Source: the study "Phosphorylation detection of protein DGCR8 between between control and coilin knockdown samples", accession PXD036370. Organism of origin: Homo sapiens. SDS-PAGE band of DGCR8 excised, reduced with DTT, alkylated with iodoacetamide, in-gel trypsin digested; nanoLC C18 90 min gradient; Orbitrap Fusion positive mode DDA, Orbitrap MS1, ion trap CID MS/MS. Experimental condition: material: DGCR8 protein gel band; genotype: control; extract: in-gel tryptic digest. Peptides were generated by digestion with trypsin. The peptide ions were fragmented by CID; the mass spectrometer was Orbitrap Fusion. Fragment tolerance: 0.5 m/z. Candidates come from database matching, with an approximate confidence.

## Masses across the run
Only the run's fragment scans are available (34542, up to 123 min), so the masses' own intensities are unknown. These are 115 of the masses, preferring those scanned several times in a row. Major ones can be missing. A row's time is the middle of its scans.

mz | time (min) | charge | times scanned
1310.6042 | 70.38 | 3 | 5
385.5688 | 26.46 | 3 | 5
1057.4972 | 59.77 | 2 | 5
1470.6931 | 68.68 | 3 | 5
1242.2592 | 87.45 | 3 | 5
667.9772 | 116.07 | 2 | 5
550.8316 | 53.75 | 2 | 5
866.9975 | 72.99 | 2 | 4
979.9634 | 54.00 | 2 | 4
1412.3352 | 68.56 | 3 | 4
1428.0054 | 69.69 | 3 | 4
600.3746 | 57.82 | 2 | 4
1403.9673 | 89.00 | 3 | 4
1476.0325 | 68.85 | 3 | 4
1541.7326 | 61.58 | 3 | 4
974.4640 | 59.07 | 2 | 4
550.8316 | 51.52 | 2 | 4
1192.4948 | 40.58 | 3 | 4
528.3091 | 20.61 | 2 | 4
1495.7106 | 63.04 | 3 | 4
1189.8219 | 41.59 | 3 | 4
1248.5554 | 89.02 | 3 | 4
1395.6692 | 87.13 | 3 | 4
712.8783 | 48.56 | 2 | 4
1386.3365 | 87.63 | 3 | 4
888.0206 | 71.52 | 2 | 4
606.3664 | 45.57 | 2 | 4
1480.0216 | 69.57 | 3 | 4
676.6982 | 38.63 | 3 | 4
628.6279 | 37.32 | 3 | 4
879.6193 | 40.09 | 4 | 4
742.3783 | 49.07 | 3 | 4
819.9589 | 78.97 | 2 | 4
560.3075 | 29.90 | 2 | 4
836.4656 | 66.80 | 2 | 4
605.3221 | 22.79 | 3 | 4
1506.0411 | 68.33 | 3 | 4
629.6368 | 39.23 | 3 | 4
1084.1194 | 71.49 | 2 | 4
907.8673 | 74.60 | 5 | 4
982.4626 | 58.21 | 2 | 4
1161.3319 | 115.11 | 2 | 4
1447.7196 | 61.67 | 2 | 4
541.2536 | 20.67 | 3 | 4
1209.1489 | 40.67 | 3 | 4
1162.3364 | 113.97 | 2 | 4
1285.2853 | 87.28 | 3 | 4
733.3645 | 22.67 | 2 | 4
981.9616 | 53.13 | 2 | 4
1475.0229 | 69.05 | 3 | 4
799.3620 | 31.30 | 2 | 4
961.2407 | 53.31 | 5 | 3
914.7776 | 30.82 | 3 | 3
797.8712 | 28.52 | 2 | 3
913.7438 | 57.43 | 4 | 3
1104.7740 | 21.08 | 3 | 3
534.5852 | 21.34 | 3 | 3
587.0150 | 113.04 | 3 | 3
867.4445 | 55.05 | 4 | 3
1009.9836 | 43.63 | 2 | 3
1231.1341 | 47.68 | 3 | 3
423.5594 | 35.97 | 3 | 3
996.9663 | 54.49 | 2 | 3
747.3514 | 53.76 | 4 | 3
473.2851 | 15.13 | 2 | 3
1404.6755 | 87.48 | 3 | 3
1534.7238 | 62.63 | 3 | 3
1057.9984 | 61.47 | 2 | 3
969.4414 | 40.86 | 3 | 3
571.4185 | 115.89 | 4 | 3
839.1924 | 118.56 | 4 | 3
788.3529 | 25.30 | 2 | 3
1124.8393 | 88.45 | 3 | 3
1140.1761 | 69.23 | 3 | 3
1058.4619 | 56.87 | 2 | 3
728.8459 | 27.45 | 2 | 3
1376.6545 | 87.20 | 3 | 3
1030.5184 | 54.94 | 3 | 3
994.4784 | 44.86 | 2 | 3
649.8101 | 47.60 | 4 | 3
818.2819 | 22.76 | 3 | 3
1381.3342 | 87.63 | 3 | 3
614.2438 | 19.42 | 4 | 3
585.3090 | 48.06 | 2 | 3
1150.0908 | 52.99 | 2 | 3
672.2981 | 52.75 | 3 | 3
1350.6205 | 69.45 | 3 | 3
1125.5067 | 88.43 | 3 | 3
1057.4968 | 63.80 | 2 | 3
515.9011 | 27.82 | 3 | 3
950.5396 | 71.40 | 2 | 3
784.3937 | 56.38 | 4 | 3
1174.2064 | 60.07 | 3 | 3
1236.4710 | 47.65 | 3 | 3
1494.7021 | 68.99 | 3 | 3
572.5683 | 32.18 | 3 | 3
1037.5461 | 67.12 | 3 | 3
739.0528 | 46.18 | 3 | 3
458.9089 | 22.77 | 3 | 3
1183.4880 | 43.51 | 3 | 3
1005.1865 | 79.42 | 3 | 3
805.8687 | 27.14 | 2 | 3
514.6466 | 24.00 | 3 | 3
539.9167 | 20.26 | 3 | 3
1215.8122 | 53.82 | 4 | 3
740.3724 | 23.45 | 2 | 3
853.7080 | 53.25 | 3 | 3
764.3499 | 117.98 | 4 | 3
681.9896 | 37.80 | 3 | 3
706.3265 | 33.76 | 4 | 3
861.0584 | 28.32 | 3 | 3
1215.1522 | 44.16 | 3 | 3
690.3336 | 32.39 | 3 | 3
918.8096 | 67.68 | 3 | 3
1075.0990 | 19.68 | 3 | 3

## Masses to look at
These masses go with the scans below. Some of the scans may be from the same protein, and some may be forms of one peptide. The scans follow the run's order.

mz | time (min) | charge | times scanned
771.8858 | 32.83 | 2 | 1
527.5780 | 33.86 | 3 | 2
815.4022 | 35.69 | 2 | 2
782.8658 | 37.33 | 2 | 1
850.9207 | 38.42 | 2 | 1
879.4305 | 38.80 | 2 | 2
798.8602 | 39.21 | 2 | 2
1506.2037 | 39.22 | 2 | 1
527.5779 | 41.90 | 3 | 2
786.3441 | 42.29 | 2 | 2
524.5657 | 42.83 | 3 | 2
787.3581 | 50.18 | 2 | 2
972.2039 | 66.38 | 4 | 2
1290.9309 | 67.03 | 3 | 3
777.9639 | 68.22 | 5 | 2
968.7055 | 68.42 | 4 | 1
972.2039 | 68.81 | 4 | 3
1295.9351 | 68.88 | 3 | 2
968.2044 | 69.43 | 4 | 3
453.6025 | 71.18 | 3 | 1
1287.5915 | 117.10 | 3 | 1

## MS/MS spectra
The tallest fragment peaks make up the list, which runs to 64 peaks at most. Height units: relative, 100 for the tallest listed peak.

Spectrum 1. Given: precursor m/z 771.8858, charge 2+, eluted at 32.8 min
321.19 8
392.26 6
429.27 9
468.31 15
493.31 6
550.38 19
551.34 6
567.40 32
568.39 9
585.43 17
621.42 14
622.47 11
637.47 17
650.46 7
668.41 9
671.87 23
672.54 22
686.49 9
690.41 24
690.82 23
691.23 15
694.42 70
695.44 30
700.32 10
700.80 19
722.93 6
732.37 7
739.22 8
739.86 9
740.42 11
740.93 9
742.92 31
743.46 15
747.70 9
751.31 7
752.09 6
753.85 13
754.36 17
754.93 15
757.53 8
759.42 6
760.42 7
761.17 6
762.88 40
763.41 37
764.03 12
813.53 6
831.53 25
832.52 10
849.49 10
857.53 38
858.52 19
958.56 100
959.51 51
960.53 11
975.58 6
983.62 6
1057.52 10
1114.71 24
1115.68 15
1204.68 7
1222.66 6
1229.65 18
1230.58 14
Candidates, best first:
1. VTIDGVTYGSGTASSK | 99%
Peak identities: 958.56 = y10; 694.42 = y8; 959.51 = y10 M+1; 762.88 = prec-H2O(2+); 857.53 = y9; 567.40 = b6-H2O; 695.44 = y8 M+1; 831.53 = b8-H2O; 1114.71 = y12; 671.87 = y14(2+); 858.52 = y9 M+1; 550.38 = y6; 1229.65 = y13; 637.47 = y7; 585.43 = b6; 1115.68 = y12 M+1; 468.31 = b5-H2O; 1230.58 = y13 M+1; 832.52 = b8-H2O M+1; 849.49 = b8; 1057.52 = y11; 686.49 = b7; 668.41 = b7-H2O; 568.39 = b6-H2O M+1; 429.27 = b4 or y9(2+); 321.19 = y3; 1204.68 = b13-H2O; 975.58 = b10-H2O; 392.26 = y4; 1222.66 = b13; 493.31 = y5; 551.34 = y6 M+1

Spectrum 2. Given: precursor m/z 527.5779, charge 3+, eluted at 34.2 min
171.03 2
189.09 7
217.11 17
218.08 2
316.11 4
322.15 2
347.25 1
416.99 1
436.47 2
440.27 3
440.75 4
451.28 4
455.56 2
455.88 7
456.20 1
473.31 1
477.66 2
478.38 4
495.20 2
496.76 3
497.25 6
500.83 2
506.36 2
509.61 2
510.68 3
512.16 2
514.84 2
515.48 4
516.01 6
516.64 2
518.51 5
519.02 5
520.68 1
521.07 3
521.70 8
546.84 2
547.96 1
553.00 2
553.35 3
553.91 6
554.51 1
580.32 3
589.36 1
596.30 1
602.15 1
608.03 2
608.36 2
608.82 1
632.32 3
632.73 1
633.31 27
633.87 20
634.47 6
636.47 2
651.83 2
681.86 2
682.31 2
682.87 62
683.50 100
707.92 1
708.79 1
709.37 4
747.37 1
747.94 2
Candidates, best first:
1. SEVC[Carbamidomethyl]ILHEYM[Oxidation]QR | 45%
2. SEVC[Carbamidomethyl]ILH[Oxidation]EYMQR | 30%
Localization is not certain.
Peak identities, assuming the first: 682.87 = y10(2+); 633.31 = y9(2+); 217.11 = b2; 189.09 = a2; 316.11 = b3; 553.35 = y8(2+); 440.27 = y6(2+); 496.76 = y7(2+)

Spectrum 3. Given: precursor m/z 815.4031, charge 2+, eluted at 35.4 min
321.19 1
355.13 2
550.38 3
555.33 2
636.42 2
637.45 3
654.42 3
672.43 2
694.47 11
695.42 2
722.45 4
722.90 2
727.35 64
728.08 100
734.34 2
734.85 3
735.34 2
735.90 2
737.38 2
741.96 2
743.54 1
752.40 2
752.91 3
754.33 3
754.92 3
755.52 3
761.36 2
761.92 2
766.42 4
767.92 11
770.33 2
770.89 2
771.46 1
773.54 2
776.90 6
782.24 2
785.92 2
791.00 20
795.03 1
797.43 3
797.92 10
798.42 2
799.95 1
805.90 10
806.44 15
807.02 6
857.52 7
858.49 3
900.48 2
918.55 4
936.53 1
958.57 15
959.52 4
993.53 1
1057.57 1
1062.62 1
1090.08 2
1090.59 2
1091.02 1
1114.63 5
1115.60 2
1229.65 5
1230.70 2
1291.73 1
Relative to scan 1, the neutral mass is about 87.03 Da heavier. Recurring here: that scan's y6, y7, y8, y9, y10, y12 and y13. Shifted by that mass: scan 1's b7 to 773.54 (b8 here), b8 to 936.53 (b9 here).
Candidates, best first:
1. SVTIDGVTYGSGTASSK | 99%
Peak identities: 806.44 = prec-H2O(2+); 958.57 = y10; 694.47 = y8; 857.52 = y9; 1114.63 = y12; 1229.65 = y13; 918.55 = b9-H2O; 722.45 = y15(2+); 959.52 = y10 M+1; 637.45 = y7; 654.42 = b7-H2O; 550.38 = y6; 858.49 = y9 M+1; 695.42 = y8 M+1; 1230.70 = y13 M+1; 773.54 = b8; 1115.60 = y12 M+1; 936.53 = b9

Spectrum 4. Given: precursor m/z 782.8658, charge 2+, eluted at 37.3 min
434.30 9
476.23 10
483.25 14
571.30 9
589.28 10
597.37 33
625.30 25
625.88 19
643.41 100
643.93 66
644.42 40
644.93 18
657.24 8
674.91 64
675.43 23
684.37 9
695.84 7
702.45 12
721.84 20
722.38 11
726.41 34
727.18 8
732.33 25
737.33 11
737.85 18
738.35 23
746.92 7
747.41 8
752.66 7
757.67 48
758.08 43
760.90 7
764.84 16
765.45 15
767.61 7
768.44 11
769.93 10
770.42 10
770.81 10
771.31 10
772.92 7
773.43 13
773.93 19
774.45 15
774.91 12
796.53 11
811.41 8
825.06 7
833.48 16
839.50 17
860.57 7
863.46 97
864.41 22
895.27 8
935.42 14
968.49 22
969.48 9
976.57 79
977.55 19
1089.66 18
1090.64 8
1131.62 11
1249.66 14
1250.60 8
Candidates, best first:
1. SEVC[Carbamidomethyl]ILHEYMQR | 99%
Peak identities: 863.46 = y6; 976.57 = y7; 674.91 = y10(2+); 726.41 = y5; 597.37 = y4; 864.41 = y6 M+1; 968.49 = b8; 773.93 = prec-H2O(2+); 977.55 = y7 M+1; 1089.66 = y8; 839.50 = b7; 1249.66 = y9; 702.45 = b6; 1131.62 = b9; 589.28 = b5; 476.23 = b4; 434.30 = y3; 684.37 = b6-H2O; 969.48 = b8 M+1; 571.30 = b5-H2O; 1250.60 = y9 M+1; 1090.64 = y8 M+1; 811.41 = a7; 695.84 = b11(2+)

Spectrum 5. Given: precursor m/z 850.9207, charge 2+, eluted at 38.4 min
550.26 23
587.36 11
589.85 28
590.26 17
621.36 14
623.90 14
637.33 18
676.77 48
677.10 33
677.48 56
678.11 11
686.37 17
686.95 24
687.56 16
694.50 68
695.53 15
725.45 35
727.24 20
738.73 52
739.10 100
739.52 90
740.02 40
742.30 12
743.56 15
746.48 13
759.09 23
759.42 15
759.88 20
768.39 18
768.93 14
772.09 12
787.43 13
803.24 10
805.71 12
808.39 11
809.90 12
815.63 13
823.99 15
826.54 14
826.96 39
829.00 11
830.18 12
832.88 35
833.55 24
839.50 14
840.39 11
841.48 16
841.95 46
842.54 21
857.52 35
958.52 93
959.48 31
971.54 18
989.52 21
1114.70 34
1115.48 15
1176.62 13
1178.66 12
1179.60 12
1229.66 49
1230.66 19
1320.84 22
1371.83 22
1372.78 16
Compared with scan 3, this peptide measures about 71.04 Da heavier. Recurring here: that scan's y6, y7, y8, y9, y10, y12 and y13.
Candidates, best first:
1. ASVTIDGVTYGSGTASSK | 99%
Peak identities: 958.52 = y10; 694.50 = y8; 1229.66 = y13; 841.95 = prec-H2O(2+); 857.52 = y9; 725.45 = b8-H2O; 1114.70 = y12; 959.48 = y10 M+1; 550.26 = y6; 989.52 = b10-H2O; 1230.66 = y13 M+1; 637.33 = y7; 743.56 = b8; 695.53 = y8 M+1; 839.50 = y9-H2O; 826.54 = b9-H2O; 815.63 = y17(2+); 772.09 = y16(2+); 587.36 = b6

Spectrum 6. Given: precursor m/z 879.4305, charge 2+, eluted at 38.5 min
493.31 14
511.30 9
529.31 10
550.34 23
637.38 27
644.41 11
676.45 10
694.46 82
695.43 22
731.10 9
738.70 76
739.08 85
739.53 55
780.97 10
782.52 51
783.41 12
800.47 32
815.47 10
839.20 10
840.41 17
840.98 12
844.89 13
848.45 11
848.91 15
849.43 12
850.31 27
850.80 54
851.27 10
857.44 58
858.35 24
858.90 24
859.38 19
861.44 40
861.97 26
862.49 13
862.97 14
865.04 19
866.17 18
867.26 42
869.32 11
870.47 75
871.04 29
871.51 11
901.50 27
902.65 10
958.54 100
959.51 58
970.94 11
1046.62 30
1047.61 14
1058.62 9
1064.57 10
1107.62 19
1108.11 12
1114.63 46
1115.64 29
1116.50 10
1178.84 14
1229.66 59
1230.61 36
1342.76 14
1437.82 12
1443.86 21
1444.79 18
Against scan 5, this peptide measures about 57.02 Da heavier. The peaks in common include that scan's y6, y7, y8, y9, y10, y12, y13 and y17(2+). Shifted by that mass: that scan's b6 to 644.41 (b7 here), b8 to 800.47 (b9 here).
Candidates, best first:
1. GASVTIDGVTYGSGTASSK | 99%
Peak identities: 958.54 = y10; 694.46 = y8; 870.47 = prec-H2O(2+); 1229.66 = y13; 959.51 = y10 M+1; 857.44 = y9; 782.52 = b9-H2O; 1114.63 = y12; 1230.61 = y13 M+1; 800.47 = b9; 1046.62 = b11-H2O; 1115.64 = y12 M+1; 901.50 = b10; 637.38 = y7; 858.35 = y9 M+1; 550.34 = y6; 695.43 = y8 M+1; 1443.86 = y15; 1444.79 = y15 M+1; 840.41 = y9-NH3; 1342.76 = y14; 1047.61 = b11-H2O M+1; 493.31 = y5; 1437.82 = b16; 783.41 = b9-H2O M+1; 644.41 = b7; 902.65 = b10 M+1; 1064.57 = b11; 529.31 = b6 or y11(2+); 815.47 = y17(2+); 511.30 = b6-H2O

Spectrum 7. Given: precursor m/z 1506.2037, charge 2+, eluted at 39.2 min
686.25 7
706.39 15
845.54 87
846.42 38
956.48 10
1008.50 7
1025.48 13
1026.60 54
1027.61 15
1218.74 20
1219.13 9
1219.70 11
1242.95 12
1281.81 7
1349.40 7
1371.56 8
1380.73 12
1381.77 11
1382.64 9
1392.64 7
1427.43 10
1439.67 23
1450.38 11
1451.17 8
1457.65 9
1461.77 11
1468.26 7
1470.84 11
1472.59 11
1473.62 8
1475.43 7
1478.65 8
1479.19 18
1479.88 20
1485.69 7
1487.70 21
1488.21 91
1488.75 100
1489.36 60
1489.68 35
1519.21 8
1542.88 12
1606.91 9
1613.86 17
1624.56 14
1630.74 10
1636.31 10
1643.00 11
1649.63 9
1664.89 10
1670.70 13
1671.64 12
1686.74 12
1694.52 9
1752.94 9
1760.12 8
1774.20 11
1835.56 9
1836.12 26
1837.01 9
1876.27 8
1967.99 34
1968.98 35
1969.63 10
Candidates, best first:
1. QTSEEKPKDSEELEYFNHISIEDSR with an M+1 precursor | 55%
Peak identities: 1026.60 = b9-NH3; 1968.98 = y16 M+1; 1967.99 = y16; 1218.74 = y20(2+); 1613.86 = b14-NH3; 1027.61 = b9-NH3 M+1; 706.39 = y6; 1025.48 = b9-H2O; 1380.73 = y11; 1381.77 = y11 M+1; 1630.74 = b14; 956.48 = y8; 1371.56 = b12-NH3; 686.25 = b6-NH3

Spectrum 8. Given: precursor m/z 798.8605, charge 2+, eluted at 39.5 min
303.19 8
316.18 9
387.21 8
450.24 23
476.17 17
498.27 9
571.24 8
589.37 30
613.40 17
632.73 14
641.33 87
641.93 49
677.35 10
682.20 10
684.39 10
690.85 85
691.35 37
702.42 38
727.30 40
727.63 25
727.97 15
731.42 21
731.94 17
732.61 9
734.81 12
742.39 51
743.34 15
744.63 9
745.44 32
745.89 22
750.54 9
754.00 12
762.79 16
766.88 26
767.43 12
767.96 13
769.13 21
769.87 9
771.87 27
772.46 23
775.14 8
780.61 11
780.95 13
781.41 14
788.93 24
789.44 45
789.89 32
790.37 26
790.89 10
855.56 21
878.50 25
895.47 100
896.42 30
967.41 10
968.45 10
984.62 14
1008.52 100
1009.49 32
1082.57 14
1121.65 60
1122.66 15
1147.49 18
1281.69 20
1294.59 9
Relative to scan 4, the neutral mass is about 31.99 Da heavier. Recurring here: that scan's b4, b5 and b6. Shifted by that mass, divided by the ion's charge: scan 4's y6 to 895.47, y7 to 1008.52, y8 to 1121.65, y9 to 1281.69, y10(2+) to 690.85.
Candidates, best first:
1. SEVC[Carbamidomethyl]ILH[Oxidation]EYM[Oxidation]QR | 90%
Peak identities: 1008.52 = y7; 895.47 = y6; 641.33 = y9(2+); 690.85 = y10(2+); 1121.65 = y8; 742.39 = y5; 789.44 = prec-H2O(2+); 702.42 = b6; 1009.49 = y7 M+1; 896.42 = y6 M+1; 589.37 = b5; 450.24 = y3; 855.56 = b7; 1281.69 = y9; 1147.49 = b9; 613.40 = y4; 476.17 = b4; 1122.66 = y8 M+1; 743.34 = y5 M+1; 984.62 = b8; 684.39 = b6-H2O; 1294.59 = b10; 316.18 = b3; 571.24 = b5-H2O; 303.19 = y2

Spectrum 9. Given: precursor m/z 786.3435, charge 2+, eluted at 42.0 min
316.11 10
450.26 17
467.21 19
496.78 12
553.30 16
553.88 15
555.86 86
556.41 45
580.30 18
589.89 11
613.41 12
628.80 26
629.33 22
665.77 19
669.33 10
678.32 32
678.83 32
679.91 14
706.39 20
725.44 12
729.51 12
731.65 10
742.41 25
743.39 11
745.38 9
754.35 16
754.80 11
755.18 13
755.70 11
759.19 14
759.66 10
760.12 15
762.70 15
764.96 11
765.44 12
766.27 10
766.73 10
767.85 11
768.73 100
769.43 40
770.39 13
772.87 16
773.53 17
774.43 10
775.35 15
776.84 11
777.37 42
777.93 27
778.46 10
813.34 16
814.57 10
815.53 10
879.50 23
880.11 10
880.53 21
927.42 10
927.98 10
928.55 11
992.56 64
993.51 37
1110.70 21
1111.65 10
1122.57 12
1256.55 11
Relative to scan 8, the neutral mass is about 25.03 Da lighter. The peaks in common include scan 8's b3, y3, y4 and y5. Shifted by that mass, divided by the ion's charge: scan 8's b9 to 1122.57, y9 to 1256.55, y9(2+) to 628.80, y10(2+) to 678.32.
Candidates, best first:
1. SEVC[Trioxidation]ILHEYM[Oxidation]QR | 90%
Peak identities: 992.56 = y7; 777.37 = prec-H2O(2+); 993.51 = y7 M+1; 678.32 = y10(2+); 628.80 = y9(2+); 742.41 = y5; 879.50 = y6; 467.21 = b4; 580.30 = b5; 450.26 = y3; 613.41 = y4; 496.78 = y7(2+); 1122.57 = b9; 743.39 = y5 M+1; 1256.55 = y9; 316.11 = b3

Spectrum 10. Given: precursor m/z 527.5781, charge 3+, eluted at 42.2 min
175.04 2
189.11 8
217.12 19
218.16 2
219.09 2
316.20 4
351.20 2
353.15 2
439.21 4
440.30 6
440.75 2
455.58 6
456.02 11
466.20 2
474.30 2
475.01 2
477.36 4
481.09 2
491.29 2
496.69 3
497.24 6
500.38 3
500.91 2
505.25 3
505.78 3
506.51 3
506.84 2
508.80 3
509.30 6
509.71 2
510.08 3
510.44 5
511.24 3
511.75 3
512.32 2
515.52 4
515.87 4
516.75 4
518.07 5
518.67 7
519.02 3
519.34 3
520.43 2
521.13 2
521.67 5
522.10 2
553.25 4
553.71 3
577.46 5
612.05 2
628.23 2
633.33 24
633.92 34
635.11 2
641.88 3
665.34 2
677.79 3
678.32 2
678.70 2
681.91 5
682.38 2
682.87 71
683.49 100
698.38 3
Relative to scan 8, this peptide measures about 15.99 Da lighter. The peaks in common include scan 8's b3. Moved by the same mass, divided by the ion's charge: scan 8's y9(2+) to 633.33, y10(2+) to 682.87.
Candidates, best first:
1. SEVC[Carbamidomethyl]ILHEYM[Oxidation]QR | 65%
2. SEVC[Carbamidomethyl]ILH[Oxidation]EYMQR | 5%
Localization is not certain.
Peak identities, assuming the first: 682.87 = y10(2+); 633.33 = y9(2+); 217.12 = b2; 456.02 = y10(3+); 189.11 = a2; 316.20 = b3

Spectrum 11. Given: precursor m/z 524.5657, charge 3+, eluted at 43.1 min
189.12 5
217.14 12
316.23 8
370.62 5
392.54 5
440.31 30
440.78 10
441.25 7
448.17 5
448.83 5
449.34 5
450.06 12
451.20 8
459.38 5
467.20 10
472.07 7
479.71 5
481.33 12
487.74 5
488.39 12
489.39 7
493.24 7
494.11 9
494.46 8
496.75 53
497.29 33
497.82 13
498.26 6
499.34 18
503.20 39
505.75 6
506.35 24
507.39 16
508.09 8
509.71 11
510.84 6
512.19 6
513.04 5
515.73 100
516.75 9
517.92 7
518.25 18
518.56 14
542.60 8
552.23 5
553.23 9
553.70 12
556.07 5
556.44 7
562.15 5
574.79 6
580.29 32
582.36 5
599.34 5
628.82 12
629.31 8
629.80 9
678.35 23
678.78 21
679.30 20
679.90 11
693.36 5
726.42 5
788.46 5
The same neutral mass as scan 9, in a different charge state. Recurring here: scan 9's b3, b4, b5, y3, y7(2+), y9(2+) and y10(2+).
Candidates, best first:
1. SEVC[Trioxidation]ILHEYM[Oxidation]QR | 50%
2. SEVC[Trioxidation]ILH[Oxidation]EYMQR | 40%
Localization is not certain.
Peak identities, assuming the first: 496.75 = y7(2+); 580.29 = b5; 440.31 = y6(2+); 678.35 = y10(2+); 217.14 = b2; 628.82 = y9(2+); 450.06 = y3; 553.70 = y8(2+); 467.20 = b4; 316.23 = b3; 693.36 = b6; 189.12 = a2

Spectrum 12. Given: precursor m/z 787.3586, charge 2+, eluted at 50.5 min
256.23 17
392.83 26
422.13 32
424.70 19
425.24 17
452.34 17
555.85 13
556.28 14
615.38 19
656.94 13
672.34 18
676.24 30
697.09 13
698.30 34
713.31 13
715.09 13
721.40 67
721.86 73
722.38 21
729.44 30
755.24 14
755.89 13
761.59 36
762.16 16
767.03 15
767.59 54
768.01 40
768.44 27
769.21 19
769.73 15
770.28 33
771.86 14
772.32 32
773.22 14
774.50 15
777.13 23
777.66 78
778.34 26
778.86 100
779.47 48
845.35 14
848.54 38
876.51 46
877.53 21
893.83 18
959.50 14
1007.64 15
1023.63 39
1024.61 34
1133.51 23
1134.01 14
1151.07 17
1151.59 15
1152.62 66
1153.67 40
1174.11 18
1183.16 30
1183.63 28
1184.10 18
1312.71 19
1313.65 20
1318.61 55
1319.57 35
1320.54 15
Candidates, best first:
1. VRPVYNFFEC[Carbamidomethyl]EN | 99%
Peak identities: 721.40 = b11(2+); 1152.62 = b9; 1318.61 = y10; 876.51 = b7; 1153.67 = b9 M+1; 1023.63 = b8; 1319.57 = y10 M+1; 698.30 = y5; 422.13 = y3; 729.44 = b6; 778.34 = prec-H2O(2+); 877.53 = b7 M+1; 1313.65 = b10 M+1; 615.38 = b5; 1312.71 = b10; 452.34 = b4; 256.23 = b2; 959.50 = y7; 845.35 = y6; 656.94 = b10(2+)

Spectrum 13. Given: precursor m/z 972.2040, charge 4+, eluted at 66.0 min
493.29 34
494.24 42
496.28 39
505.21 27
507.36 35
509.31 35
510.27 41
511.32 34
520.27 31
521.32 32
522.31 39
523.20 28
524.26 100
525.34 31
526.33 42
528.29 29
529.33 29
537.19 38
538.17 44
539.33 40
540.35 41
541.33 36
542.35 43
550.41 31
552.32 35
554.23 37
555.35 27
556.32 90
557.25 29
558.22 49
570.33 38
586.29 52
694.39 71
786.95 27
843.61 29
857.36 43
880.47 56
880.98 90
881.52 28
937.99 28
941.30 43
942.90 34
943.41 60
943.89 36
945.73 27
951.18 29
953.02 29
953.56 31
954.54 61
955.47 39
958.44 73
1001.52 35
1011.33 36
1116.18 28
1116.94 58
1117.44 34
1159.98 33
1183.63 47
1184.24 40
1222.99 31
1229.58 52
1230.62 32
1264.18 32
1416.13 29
Candidates, best first:
1. VRP[Oxidation]VYNFFEC[Carbamidomethyl]ENPSEPFGASVTIDGVTYGSGTASSK | 20%
2. VRPVYNFFEC[Carbamidomethyl]ENP[Oxidation]SEPFGASVTIDGVTYGSGTASSK | 10%
Localization is not certain.
Peak identities, assuming the first: 958.44 = y10; 694.39 = y8; 1229.58 = y13; 857.36 = y9; 1001.52 = y21(2+); 942.90 = b15(2+); 493.29 = y5; 1230.62 = y13 M+1; 520.27 = b8(2+); 550.41 = y6; 529.33 = y11(2+); 953.02 = y20(2+)

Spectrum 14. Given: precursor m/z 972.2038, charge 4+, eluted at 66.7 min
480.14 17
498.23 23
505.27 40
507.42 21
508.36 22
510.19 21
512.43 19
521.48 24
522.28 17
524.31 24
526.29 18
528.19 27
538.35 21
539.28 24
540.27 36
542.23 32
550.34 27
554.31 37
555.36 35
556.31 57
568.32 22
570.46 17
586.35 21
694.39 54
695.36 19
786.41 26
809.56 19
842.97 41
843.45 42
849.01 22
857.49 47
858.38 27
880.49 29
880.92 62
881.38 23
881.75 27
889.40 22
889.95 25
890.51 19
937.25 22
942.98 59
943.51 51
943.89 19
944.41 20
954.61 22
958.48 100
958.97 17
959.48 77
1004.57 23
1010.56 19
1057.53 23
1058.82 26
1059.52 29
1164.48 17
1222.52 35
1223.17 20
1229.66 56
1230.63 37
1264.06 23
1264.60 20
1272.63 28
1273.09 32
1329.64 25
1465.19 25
Candidates, best first: unknown

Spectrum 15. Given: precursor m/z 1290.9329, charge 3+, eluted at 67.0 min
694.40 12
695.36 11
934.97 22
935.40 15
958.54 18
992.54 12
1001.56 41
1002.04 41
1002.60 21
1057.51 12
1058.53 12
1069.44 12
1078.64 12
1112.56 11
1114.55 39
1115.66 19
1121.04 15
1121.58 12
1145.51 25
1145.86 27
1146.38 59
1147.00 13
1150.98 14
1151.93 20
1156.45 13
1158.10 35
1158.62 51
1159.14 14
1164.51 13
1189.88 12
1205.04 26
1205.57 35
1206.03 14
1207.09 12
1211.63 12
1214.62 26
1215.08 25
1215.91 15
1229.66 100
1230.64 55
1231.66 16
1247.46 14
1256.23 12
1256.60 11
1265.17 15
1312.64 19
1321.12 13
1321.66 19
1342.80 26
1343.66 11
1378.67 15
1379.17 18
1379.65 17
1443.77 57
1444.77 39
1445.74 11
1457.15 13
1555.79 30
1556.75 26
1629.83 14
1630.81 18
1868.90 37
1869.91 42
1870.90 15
Candidates, best first:
1. VRPVYNFFEC[Carbamidomethyl]EN[Deamidated]PSEPFGASVTIDGVTYGSGTASSK | 35%
2. VRPVYN[Deamidated]FFEC[Carbamidomethyl]ENPSEPFGASVTIDGVTYGSGTASSK | 35%
Localization is not certain.
Peak identities, assuming the first: 1229.66 = y13; 1443.77 = y15; 1230.64 = y13 M+1; 1001.56 = y21(2+); 1444.77 = y15 M+1; 1114.55 = y12; 1205.57 = b21-H2O(2+); 1158.10 = y24(2+); 1214.62 = b21(2+); 1342.80 = y14; 1321.66 = b23(2+); 1115.66 = y12 M+1; 1312.64 = b10; 1379.17 = b24(2+); 958.54 = y10; 1630.81 = y17 M+1; 935.40 = b15(2+); 1265.17 = b22(2+); 1629.83 = y17; 1457.15 = b26(2+); 694.40 = y8; 1121.58 = b19(2+); 992.54 = y21-H2O(2+); 1211.63 = y13-H2O; 1256.23 = b22-H2O(2+); 1057.51 = y11 or b17(2+); 1112.56 = b19-H2O(2+); 1343.66 = y14 M+1

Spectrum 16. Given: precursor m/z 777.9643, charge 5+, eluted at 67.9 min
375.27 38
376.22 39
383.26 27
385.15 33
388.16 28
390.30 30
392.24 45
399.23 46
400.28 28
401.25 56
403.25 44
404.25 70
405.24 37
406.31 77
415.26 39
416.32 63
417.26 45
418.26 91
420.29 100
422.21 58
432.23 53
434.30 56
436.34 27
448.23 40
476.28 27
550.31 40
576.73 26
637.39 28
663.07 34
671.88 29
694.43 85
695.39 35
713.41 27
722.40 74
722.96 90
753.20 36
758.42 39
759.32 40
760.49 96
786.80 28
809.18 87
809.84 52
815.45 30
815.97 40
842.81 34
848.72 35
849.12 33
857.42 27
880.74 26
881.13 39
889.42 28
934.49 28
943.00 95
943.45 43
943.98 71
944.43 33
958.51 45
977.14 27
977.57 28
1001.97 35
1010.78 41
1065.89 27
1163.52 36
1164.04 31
Candidates, best first:
1. VRPVYNFFEC[Carbamidomethyl]ENP[Oxidation]SEPFGASVTIDGVTYGSGTASSK | 20%
2. VRP[Oxidation]VYNFFEC[Carbamidomethyl]ENPSEPFGASVTIDGVTYGSGTASSK | 10%
3. VRPVYNFFEC[Carbamidomethyl]ENPSEP[Oxidation]FGASVTIDGVTYGSGTASSK | 5%
Localization is not certain.
Peak identities, assuming the first: 943.00 = b15(2+); 694.43 = y8; 392.24 = y4; 958.51 = y10; 550.31 = y6; 1001.97 = y21(2+); 695.39 = y8 M+1; 671.88 = y14(2+); 637.39 = y7; 476.28 = y5-NH3; 1065.89 = y22(2+); 857.42 = y9; 576.73 = b9(2+)

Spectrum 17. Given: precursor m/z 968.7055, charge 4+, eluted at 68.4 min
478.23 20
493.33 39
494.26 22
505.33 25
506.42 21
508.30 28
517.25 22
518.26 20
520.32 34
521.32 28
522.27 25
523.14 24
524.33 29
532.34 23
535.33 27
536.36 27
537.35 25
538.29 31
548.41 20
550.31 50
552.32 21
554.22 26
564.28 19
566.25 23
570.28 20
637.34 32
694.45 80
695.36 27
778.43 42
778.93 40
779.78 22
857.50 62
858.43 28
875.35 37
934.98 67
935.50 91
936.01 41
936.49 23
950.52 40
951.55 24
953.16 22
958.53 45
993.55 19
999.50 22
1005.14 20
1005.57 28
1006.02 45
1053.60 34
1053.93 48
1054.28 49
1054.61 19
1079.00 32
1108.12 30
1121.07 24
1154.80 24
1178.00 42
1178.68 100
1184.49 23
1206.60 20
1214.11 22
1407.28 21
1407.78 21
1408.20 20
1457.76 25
Candidates, best first:
1. VRPVYNFFEC[Carbamidomethyl]ENPSEPFGASVTIDGVTYGSGTASSK with an M+2 precursor | 90%
Peak identities: 694.45 = y8; 934.98 = b15(2+); 857.50 = y9; 550.31 = y6; 958.53 = y10; 778.43 = b12(2+); 493.33 = y5; 637.34 = y7; 858.43 = y9 M+1; 1005.57 = b8-H2O; 695.36 = y8 M+1; 1121.07 = b19(2+); 532.34 = y6-H2O; 1214.11 = b21(2+); 953.16 = y20(2+); 1407.28 = b25(2+)

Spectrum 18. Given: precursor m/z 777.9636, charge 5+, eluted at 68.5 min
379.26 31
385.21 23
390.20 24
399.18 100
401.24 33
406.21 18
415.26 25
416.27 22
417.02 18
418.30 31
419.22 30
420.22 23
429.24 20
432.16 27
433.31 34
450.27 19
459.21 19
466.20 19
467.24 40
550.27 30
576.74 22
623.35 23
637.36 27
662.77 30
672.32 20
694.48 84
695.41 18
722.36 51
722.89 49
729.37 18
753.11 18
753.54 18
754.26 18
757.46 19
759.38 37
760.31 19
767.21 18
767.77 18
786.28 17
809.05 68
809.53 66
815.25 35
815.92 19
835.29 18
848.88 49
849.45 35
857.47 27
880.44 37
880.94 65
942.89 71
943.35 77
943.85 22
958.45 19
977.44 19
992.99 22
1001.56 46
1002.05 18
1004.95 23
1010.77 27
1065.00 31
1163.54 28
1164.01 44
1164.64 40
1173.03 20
Candidates, best first:
1. VRPVYNFFEC[Carbamidomethyl]ENP[Oxidation]SEPFGASVTIDGVTYGSGTASSK | 15%
2. VRP[Oxidation]VYNFFEC[Carbamidomethyl]ENPSEPFGASVTIDGVTYGSGTASSK | 15%
Localization is not certain.
Peak identities, assuming the first: 694.48 = y8; 942.89 = b15(2+); 722.36 = y15(2+); 1001.56 = y21(2+); 1065.00 = b17(2+); 550.27 = y6; 1163.54 = b20-H2O(2+); 857.47 = y9; 637.36 = y7; 576.74 = b9(2+); 429.24 = y9(2+); 958.45 = y10; 729.37 = b6; 695.41 = y8 M+1

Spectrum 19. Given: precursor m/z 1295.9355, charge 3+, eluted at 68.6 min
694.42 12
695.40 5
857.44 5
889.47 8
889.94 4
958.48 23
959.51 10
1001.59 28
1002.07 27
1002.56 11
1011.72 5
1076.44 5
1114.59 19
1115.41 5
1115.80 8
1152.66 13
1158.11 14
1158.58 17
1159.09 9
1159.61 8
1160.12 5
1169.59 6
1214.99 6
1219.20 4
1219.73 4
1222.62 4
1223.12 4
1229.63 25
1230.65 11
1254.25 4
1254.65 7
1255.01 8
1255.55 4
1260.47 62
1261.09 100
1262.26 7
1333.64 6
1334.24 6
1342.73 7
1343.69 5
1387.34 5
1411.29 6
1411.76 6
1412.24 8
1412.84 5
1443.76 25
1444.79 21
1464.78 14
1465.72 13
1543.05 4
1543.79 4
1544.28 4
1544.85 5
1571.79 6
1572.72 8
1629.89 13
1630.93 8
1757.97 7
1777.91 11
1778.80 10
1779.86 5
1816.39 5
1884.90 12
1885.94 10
Candidates, best first: none found

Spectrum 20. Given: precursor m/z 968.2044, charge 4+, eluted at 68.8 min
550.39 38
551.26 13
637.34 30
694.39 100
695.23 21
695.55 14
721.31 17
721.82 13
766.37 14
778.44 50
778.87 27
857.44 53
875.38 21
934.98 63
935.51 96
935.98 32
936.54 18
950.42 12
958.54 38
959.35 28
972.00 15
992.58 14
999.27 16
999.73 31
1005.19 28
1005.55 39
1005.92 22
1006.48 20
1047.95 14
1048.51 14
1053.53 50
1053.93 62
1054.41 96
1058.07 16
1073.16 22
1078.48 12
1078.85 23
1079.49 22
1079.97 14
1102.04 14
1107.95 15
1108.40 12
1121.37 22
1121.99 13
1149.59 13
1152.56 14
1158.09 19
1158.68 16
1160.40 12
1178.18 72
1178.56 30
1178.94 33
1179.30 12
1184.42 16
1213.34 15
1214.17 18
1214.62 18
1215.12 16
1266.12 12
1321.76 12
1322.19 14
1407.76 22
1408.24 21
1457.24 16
Against scan 6, the neutral mass is about 2111.94 Da heavier. Recurring here: scan 6's y6, y7, y8, y9 and y10.
Candidates, best first:
1. VRPVYNFFEC[Carbamidomethyl]ENPSEPFGASVTIDGVTYGSGTASSK | 90%
Peak identities: 694.39 = y8; 934.98 = b15(2+); 857.44 = y9; 778.44 = b12(2+); 1005.55 = b8-H2O; 958.54 = y10; 550.39 = y6; 637.34 = y7; 959.35 = y10 M+1; 1121.37 = b19(2+); 695.23 = y8 M+1; 1158.09 = y24(2+); 1214.17 = b21(2+); 721.31 = b11(2+); 1152.56 = b9; 551.26 = y6 M+1

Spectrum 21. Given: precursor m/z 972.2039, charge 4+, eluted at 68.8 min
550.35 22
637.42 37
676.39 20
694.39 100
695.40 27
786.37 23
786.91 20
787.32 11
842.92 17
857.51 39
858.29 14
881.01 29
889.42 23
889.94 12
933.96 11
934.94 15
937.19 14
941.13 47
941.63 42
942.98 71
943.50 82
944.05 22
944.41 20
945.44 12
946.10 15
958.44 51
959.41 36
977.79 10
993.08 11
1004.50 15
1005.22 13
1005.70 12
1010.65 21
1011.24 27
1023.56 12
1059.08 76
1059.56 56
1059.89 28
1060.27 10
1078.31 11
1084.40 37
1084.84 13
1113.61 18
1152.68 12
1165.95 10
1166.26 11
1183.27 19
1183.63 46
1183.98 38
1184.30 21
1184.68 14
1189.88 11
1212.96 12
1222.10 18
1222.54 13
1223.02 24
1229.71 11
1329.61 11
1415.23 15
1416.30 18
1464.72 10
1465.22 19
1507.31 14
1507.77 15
Candidates, best first:
1. VRPVYNFFEC[Carbamidomethyl]ENP[Oxidation]SEPFGASVTIDGVTYGSGTASSK | 15%
2. VRPVYNFFEC[Carbamidomethyl]ENPSEP[Oxidation]FGASVTIDGVTYGSGTASSK | 15%
3. VRP[Oxidation]VYNFFEC[Carbamidomethyl]ENPSEPFGASVTIDGVTYGSGTASSK | 5%
Localization is not certain.
Peak identities, assuming the first: 694.39 = y8; 942.98 = b15(2+); 958.44 = y10; 857.51 = y9; 637.42 = y7; 959.41 = y10 M+1; 695.40 = y8 M+1; 1223.02 = y25(2+); 550.35 = y6; 676.39 = y8-H2O; 1222.10 = b21(2+); 1415.23 = b25(2+); 1023.56 = b8; 1152.68 = b9; 1166.26 = y24(2+); 1229.71 = y13; 1464.72 = b26(2+)

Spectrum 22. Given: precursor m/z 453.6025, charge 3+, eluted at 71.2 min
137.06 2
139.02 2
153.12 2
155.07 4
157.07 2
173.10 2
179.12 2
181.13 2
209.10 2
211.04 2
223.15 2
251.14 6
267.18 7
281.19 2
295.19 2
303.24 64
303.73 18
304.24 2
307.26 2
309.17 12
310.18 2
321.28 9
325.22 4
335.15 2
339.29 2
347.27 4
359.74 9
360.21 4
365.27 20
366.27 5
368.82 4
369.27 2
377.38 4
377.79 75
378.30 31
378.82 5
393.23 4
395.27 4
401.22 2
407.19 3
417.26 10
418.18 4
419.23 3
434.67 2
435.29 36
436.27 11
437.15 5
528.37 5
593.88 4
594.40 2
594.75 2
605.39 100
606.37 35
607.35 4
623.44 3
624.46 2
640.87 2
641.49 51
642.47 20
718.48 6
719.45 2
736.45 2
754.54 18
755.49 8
Candidates, best first:
1. ATLEILIPDFVK | 90%
Peak identities: 605.39 = y5; 377.79 = b7(2+); 303.24 = y5(2+); 641.49 = b6; 606.37 = y5 M+1; 642.47 = b6 M+1; 754.54 = b7; 417.26 = b8-H2O(2+); 321.28 = b6(2+); 359.74 = y6(2+); 755.49 = b7 M+1; 718.48 = y6; 528.37 = b5; 593.88 = y10(2+); 393.23 = y3; 623.44 = b6-H2O; 719.45 = y6 M+1

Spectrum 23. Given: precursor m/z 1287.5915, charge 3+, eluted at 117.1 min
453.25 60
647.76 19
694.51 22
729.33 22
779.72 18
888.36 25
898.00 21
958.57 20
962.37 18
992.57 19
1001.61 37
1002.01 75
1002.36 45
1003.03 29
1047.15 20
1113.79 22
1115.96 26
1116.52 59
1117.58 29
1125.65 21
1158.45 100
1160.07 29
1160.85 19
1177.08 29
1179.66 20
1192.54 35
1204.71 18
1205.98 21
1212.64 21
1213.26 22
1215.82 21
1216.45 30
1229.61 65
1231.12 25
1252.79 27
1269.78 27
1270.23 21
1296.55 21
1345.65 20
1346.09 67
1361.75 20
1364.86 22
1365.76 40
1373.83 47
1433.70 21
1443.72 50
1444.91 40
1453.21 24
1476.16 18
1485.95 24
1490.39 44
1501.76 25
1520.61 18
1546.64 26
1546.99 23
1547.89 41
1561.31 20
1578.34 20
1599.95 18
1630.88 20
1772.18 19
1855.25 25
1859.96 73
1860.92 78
Candidates, best first:
1. VRPVYNFFEC[Trioxidation]ENPSEPFGASVTIDGVTYGSGTASSK | 35%
Peak identities: 1158.45 = y24(2+); 1860.92 = b15 M+1; 1859.96 = b15; 1229.61 = y13; 1116.52 = b19(2+); 1443.72 = y15; 1444.91 = y15 M+1; 1001.61 = y21(2+); 1160.07 = b20(2+); 1546.64 = b12; 729.33 = b6; 694.51 = y8; 1212.64 = y13-NH3; 958.57 = y10; 992.57 = y21-H2O(2+)

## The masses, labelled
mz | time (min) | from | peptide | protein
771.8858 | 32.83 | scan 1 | VTIDGVTYGSGTASSK | DGCR8
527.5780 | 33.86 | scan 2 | SEVC[Carbamidomethyl]ILHEYM[Oxidation]QR (only a guess) | DGCR8, if the peptide is right
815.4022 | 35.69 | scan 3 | SVTIDGVTYGSGTASSK | DGCR8
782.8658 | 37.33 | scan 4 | SEVC[Carbamidomethyl]ILHEYMQR | DGCR8
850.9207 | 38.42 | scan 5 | ASVTIDGVTYGSGTASSK | DGCR8
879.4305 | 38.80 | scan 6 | GASVTIDGVTYGSGTASSK | DGCR8
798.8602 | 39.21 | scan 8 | SEVC[Carbamidomethyl]ILH[Oxidation]EYM[Oxidation]QR | DGCR8
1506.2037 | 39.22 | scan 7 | QTSEEKPKDSEELEYFNHISIEDSR with an M+1 precursor (uncertain) | DGCR8, if the peptide is right
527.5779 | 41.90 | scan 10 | SEVC[Carbamidomethyl]ILHEYM[Oxidation]QR (uncertain) | DGCR8, if the peptide is right
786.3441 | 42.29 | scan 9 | SEVC[Trioxidation]ILHEYM[Oxidation]QR | DGCR8
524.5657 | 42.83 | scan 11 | SEVC[Trioxidation]ILHEYM[Oxidation]QR (site uncertain) | DGCR8
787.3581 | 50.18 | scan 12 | VRPVYNFFEC[Carbamidomethyl]EN | DGCR8
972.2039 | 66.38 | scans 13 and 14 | VRP[Oxidation]VYNFFEC[Carbamidomethyl]ENPSEPFGASVTIDGVTYGSGTASSK (only a guess) | DGCR8, if the peptide is right
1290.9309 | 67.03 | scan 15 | VRPVYNFFEC[Carbamidomethyl]EN[Deamidated]PSEPFGASVTIDGVTYGSGTASSK (only a guess) | DGCR8, if the peptide is right
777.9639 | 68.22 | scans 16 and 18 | VRPVYNFFEC[Carbamidomethyl]ENP[Oxidation]SEPFGASVTIDGVTYGSGTASSK (only a guess) | DGCR8, if the peptide is right
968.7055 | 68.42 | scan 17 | VRPVYNFFEC[Carbamidomethyl]ENPSEPFGASVTIDGVTYGSGTASSK with an M+2 precursor | DGCR8
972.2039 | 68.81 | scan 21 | VRPVYNFFEC[Carbamidomethyl]ENP[Oxidation]SEPFGASVTIDGVTYGSGTASSK (only a guess) | DGCR8, if the peptide is right
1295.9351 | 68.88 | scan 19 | no label | -
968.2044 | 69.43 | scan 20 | VRPVYNFFEC[Carbamidomethyl]ENPSEPFGASVTIDGVTYGSGTASSK | DGCR8
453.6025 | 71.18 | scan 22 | ATLEILIPDFVK | DGCR8
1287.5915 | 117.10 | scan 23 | VRPVYNFFEC[Trioxidation]ENPSEPFGASVTIDGVTYGSGTASSK (only a guess) | DGCR8, if the peptide is right

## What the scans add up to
- Scans 1, 3, 4, 5, 6, 8, 9, 11, 12, 17, 20 and 22: 8 peptides of Microprocessor complex subunit DGCR8 (DGCR8, Q8WYQ5). These scans cover residues 511-522, 526-561 and 571-582 of its 773 residues. Scans 2, 7, 10, 13, 15, 16, 18, 21 and 23 may belong here too.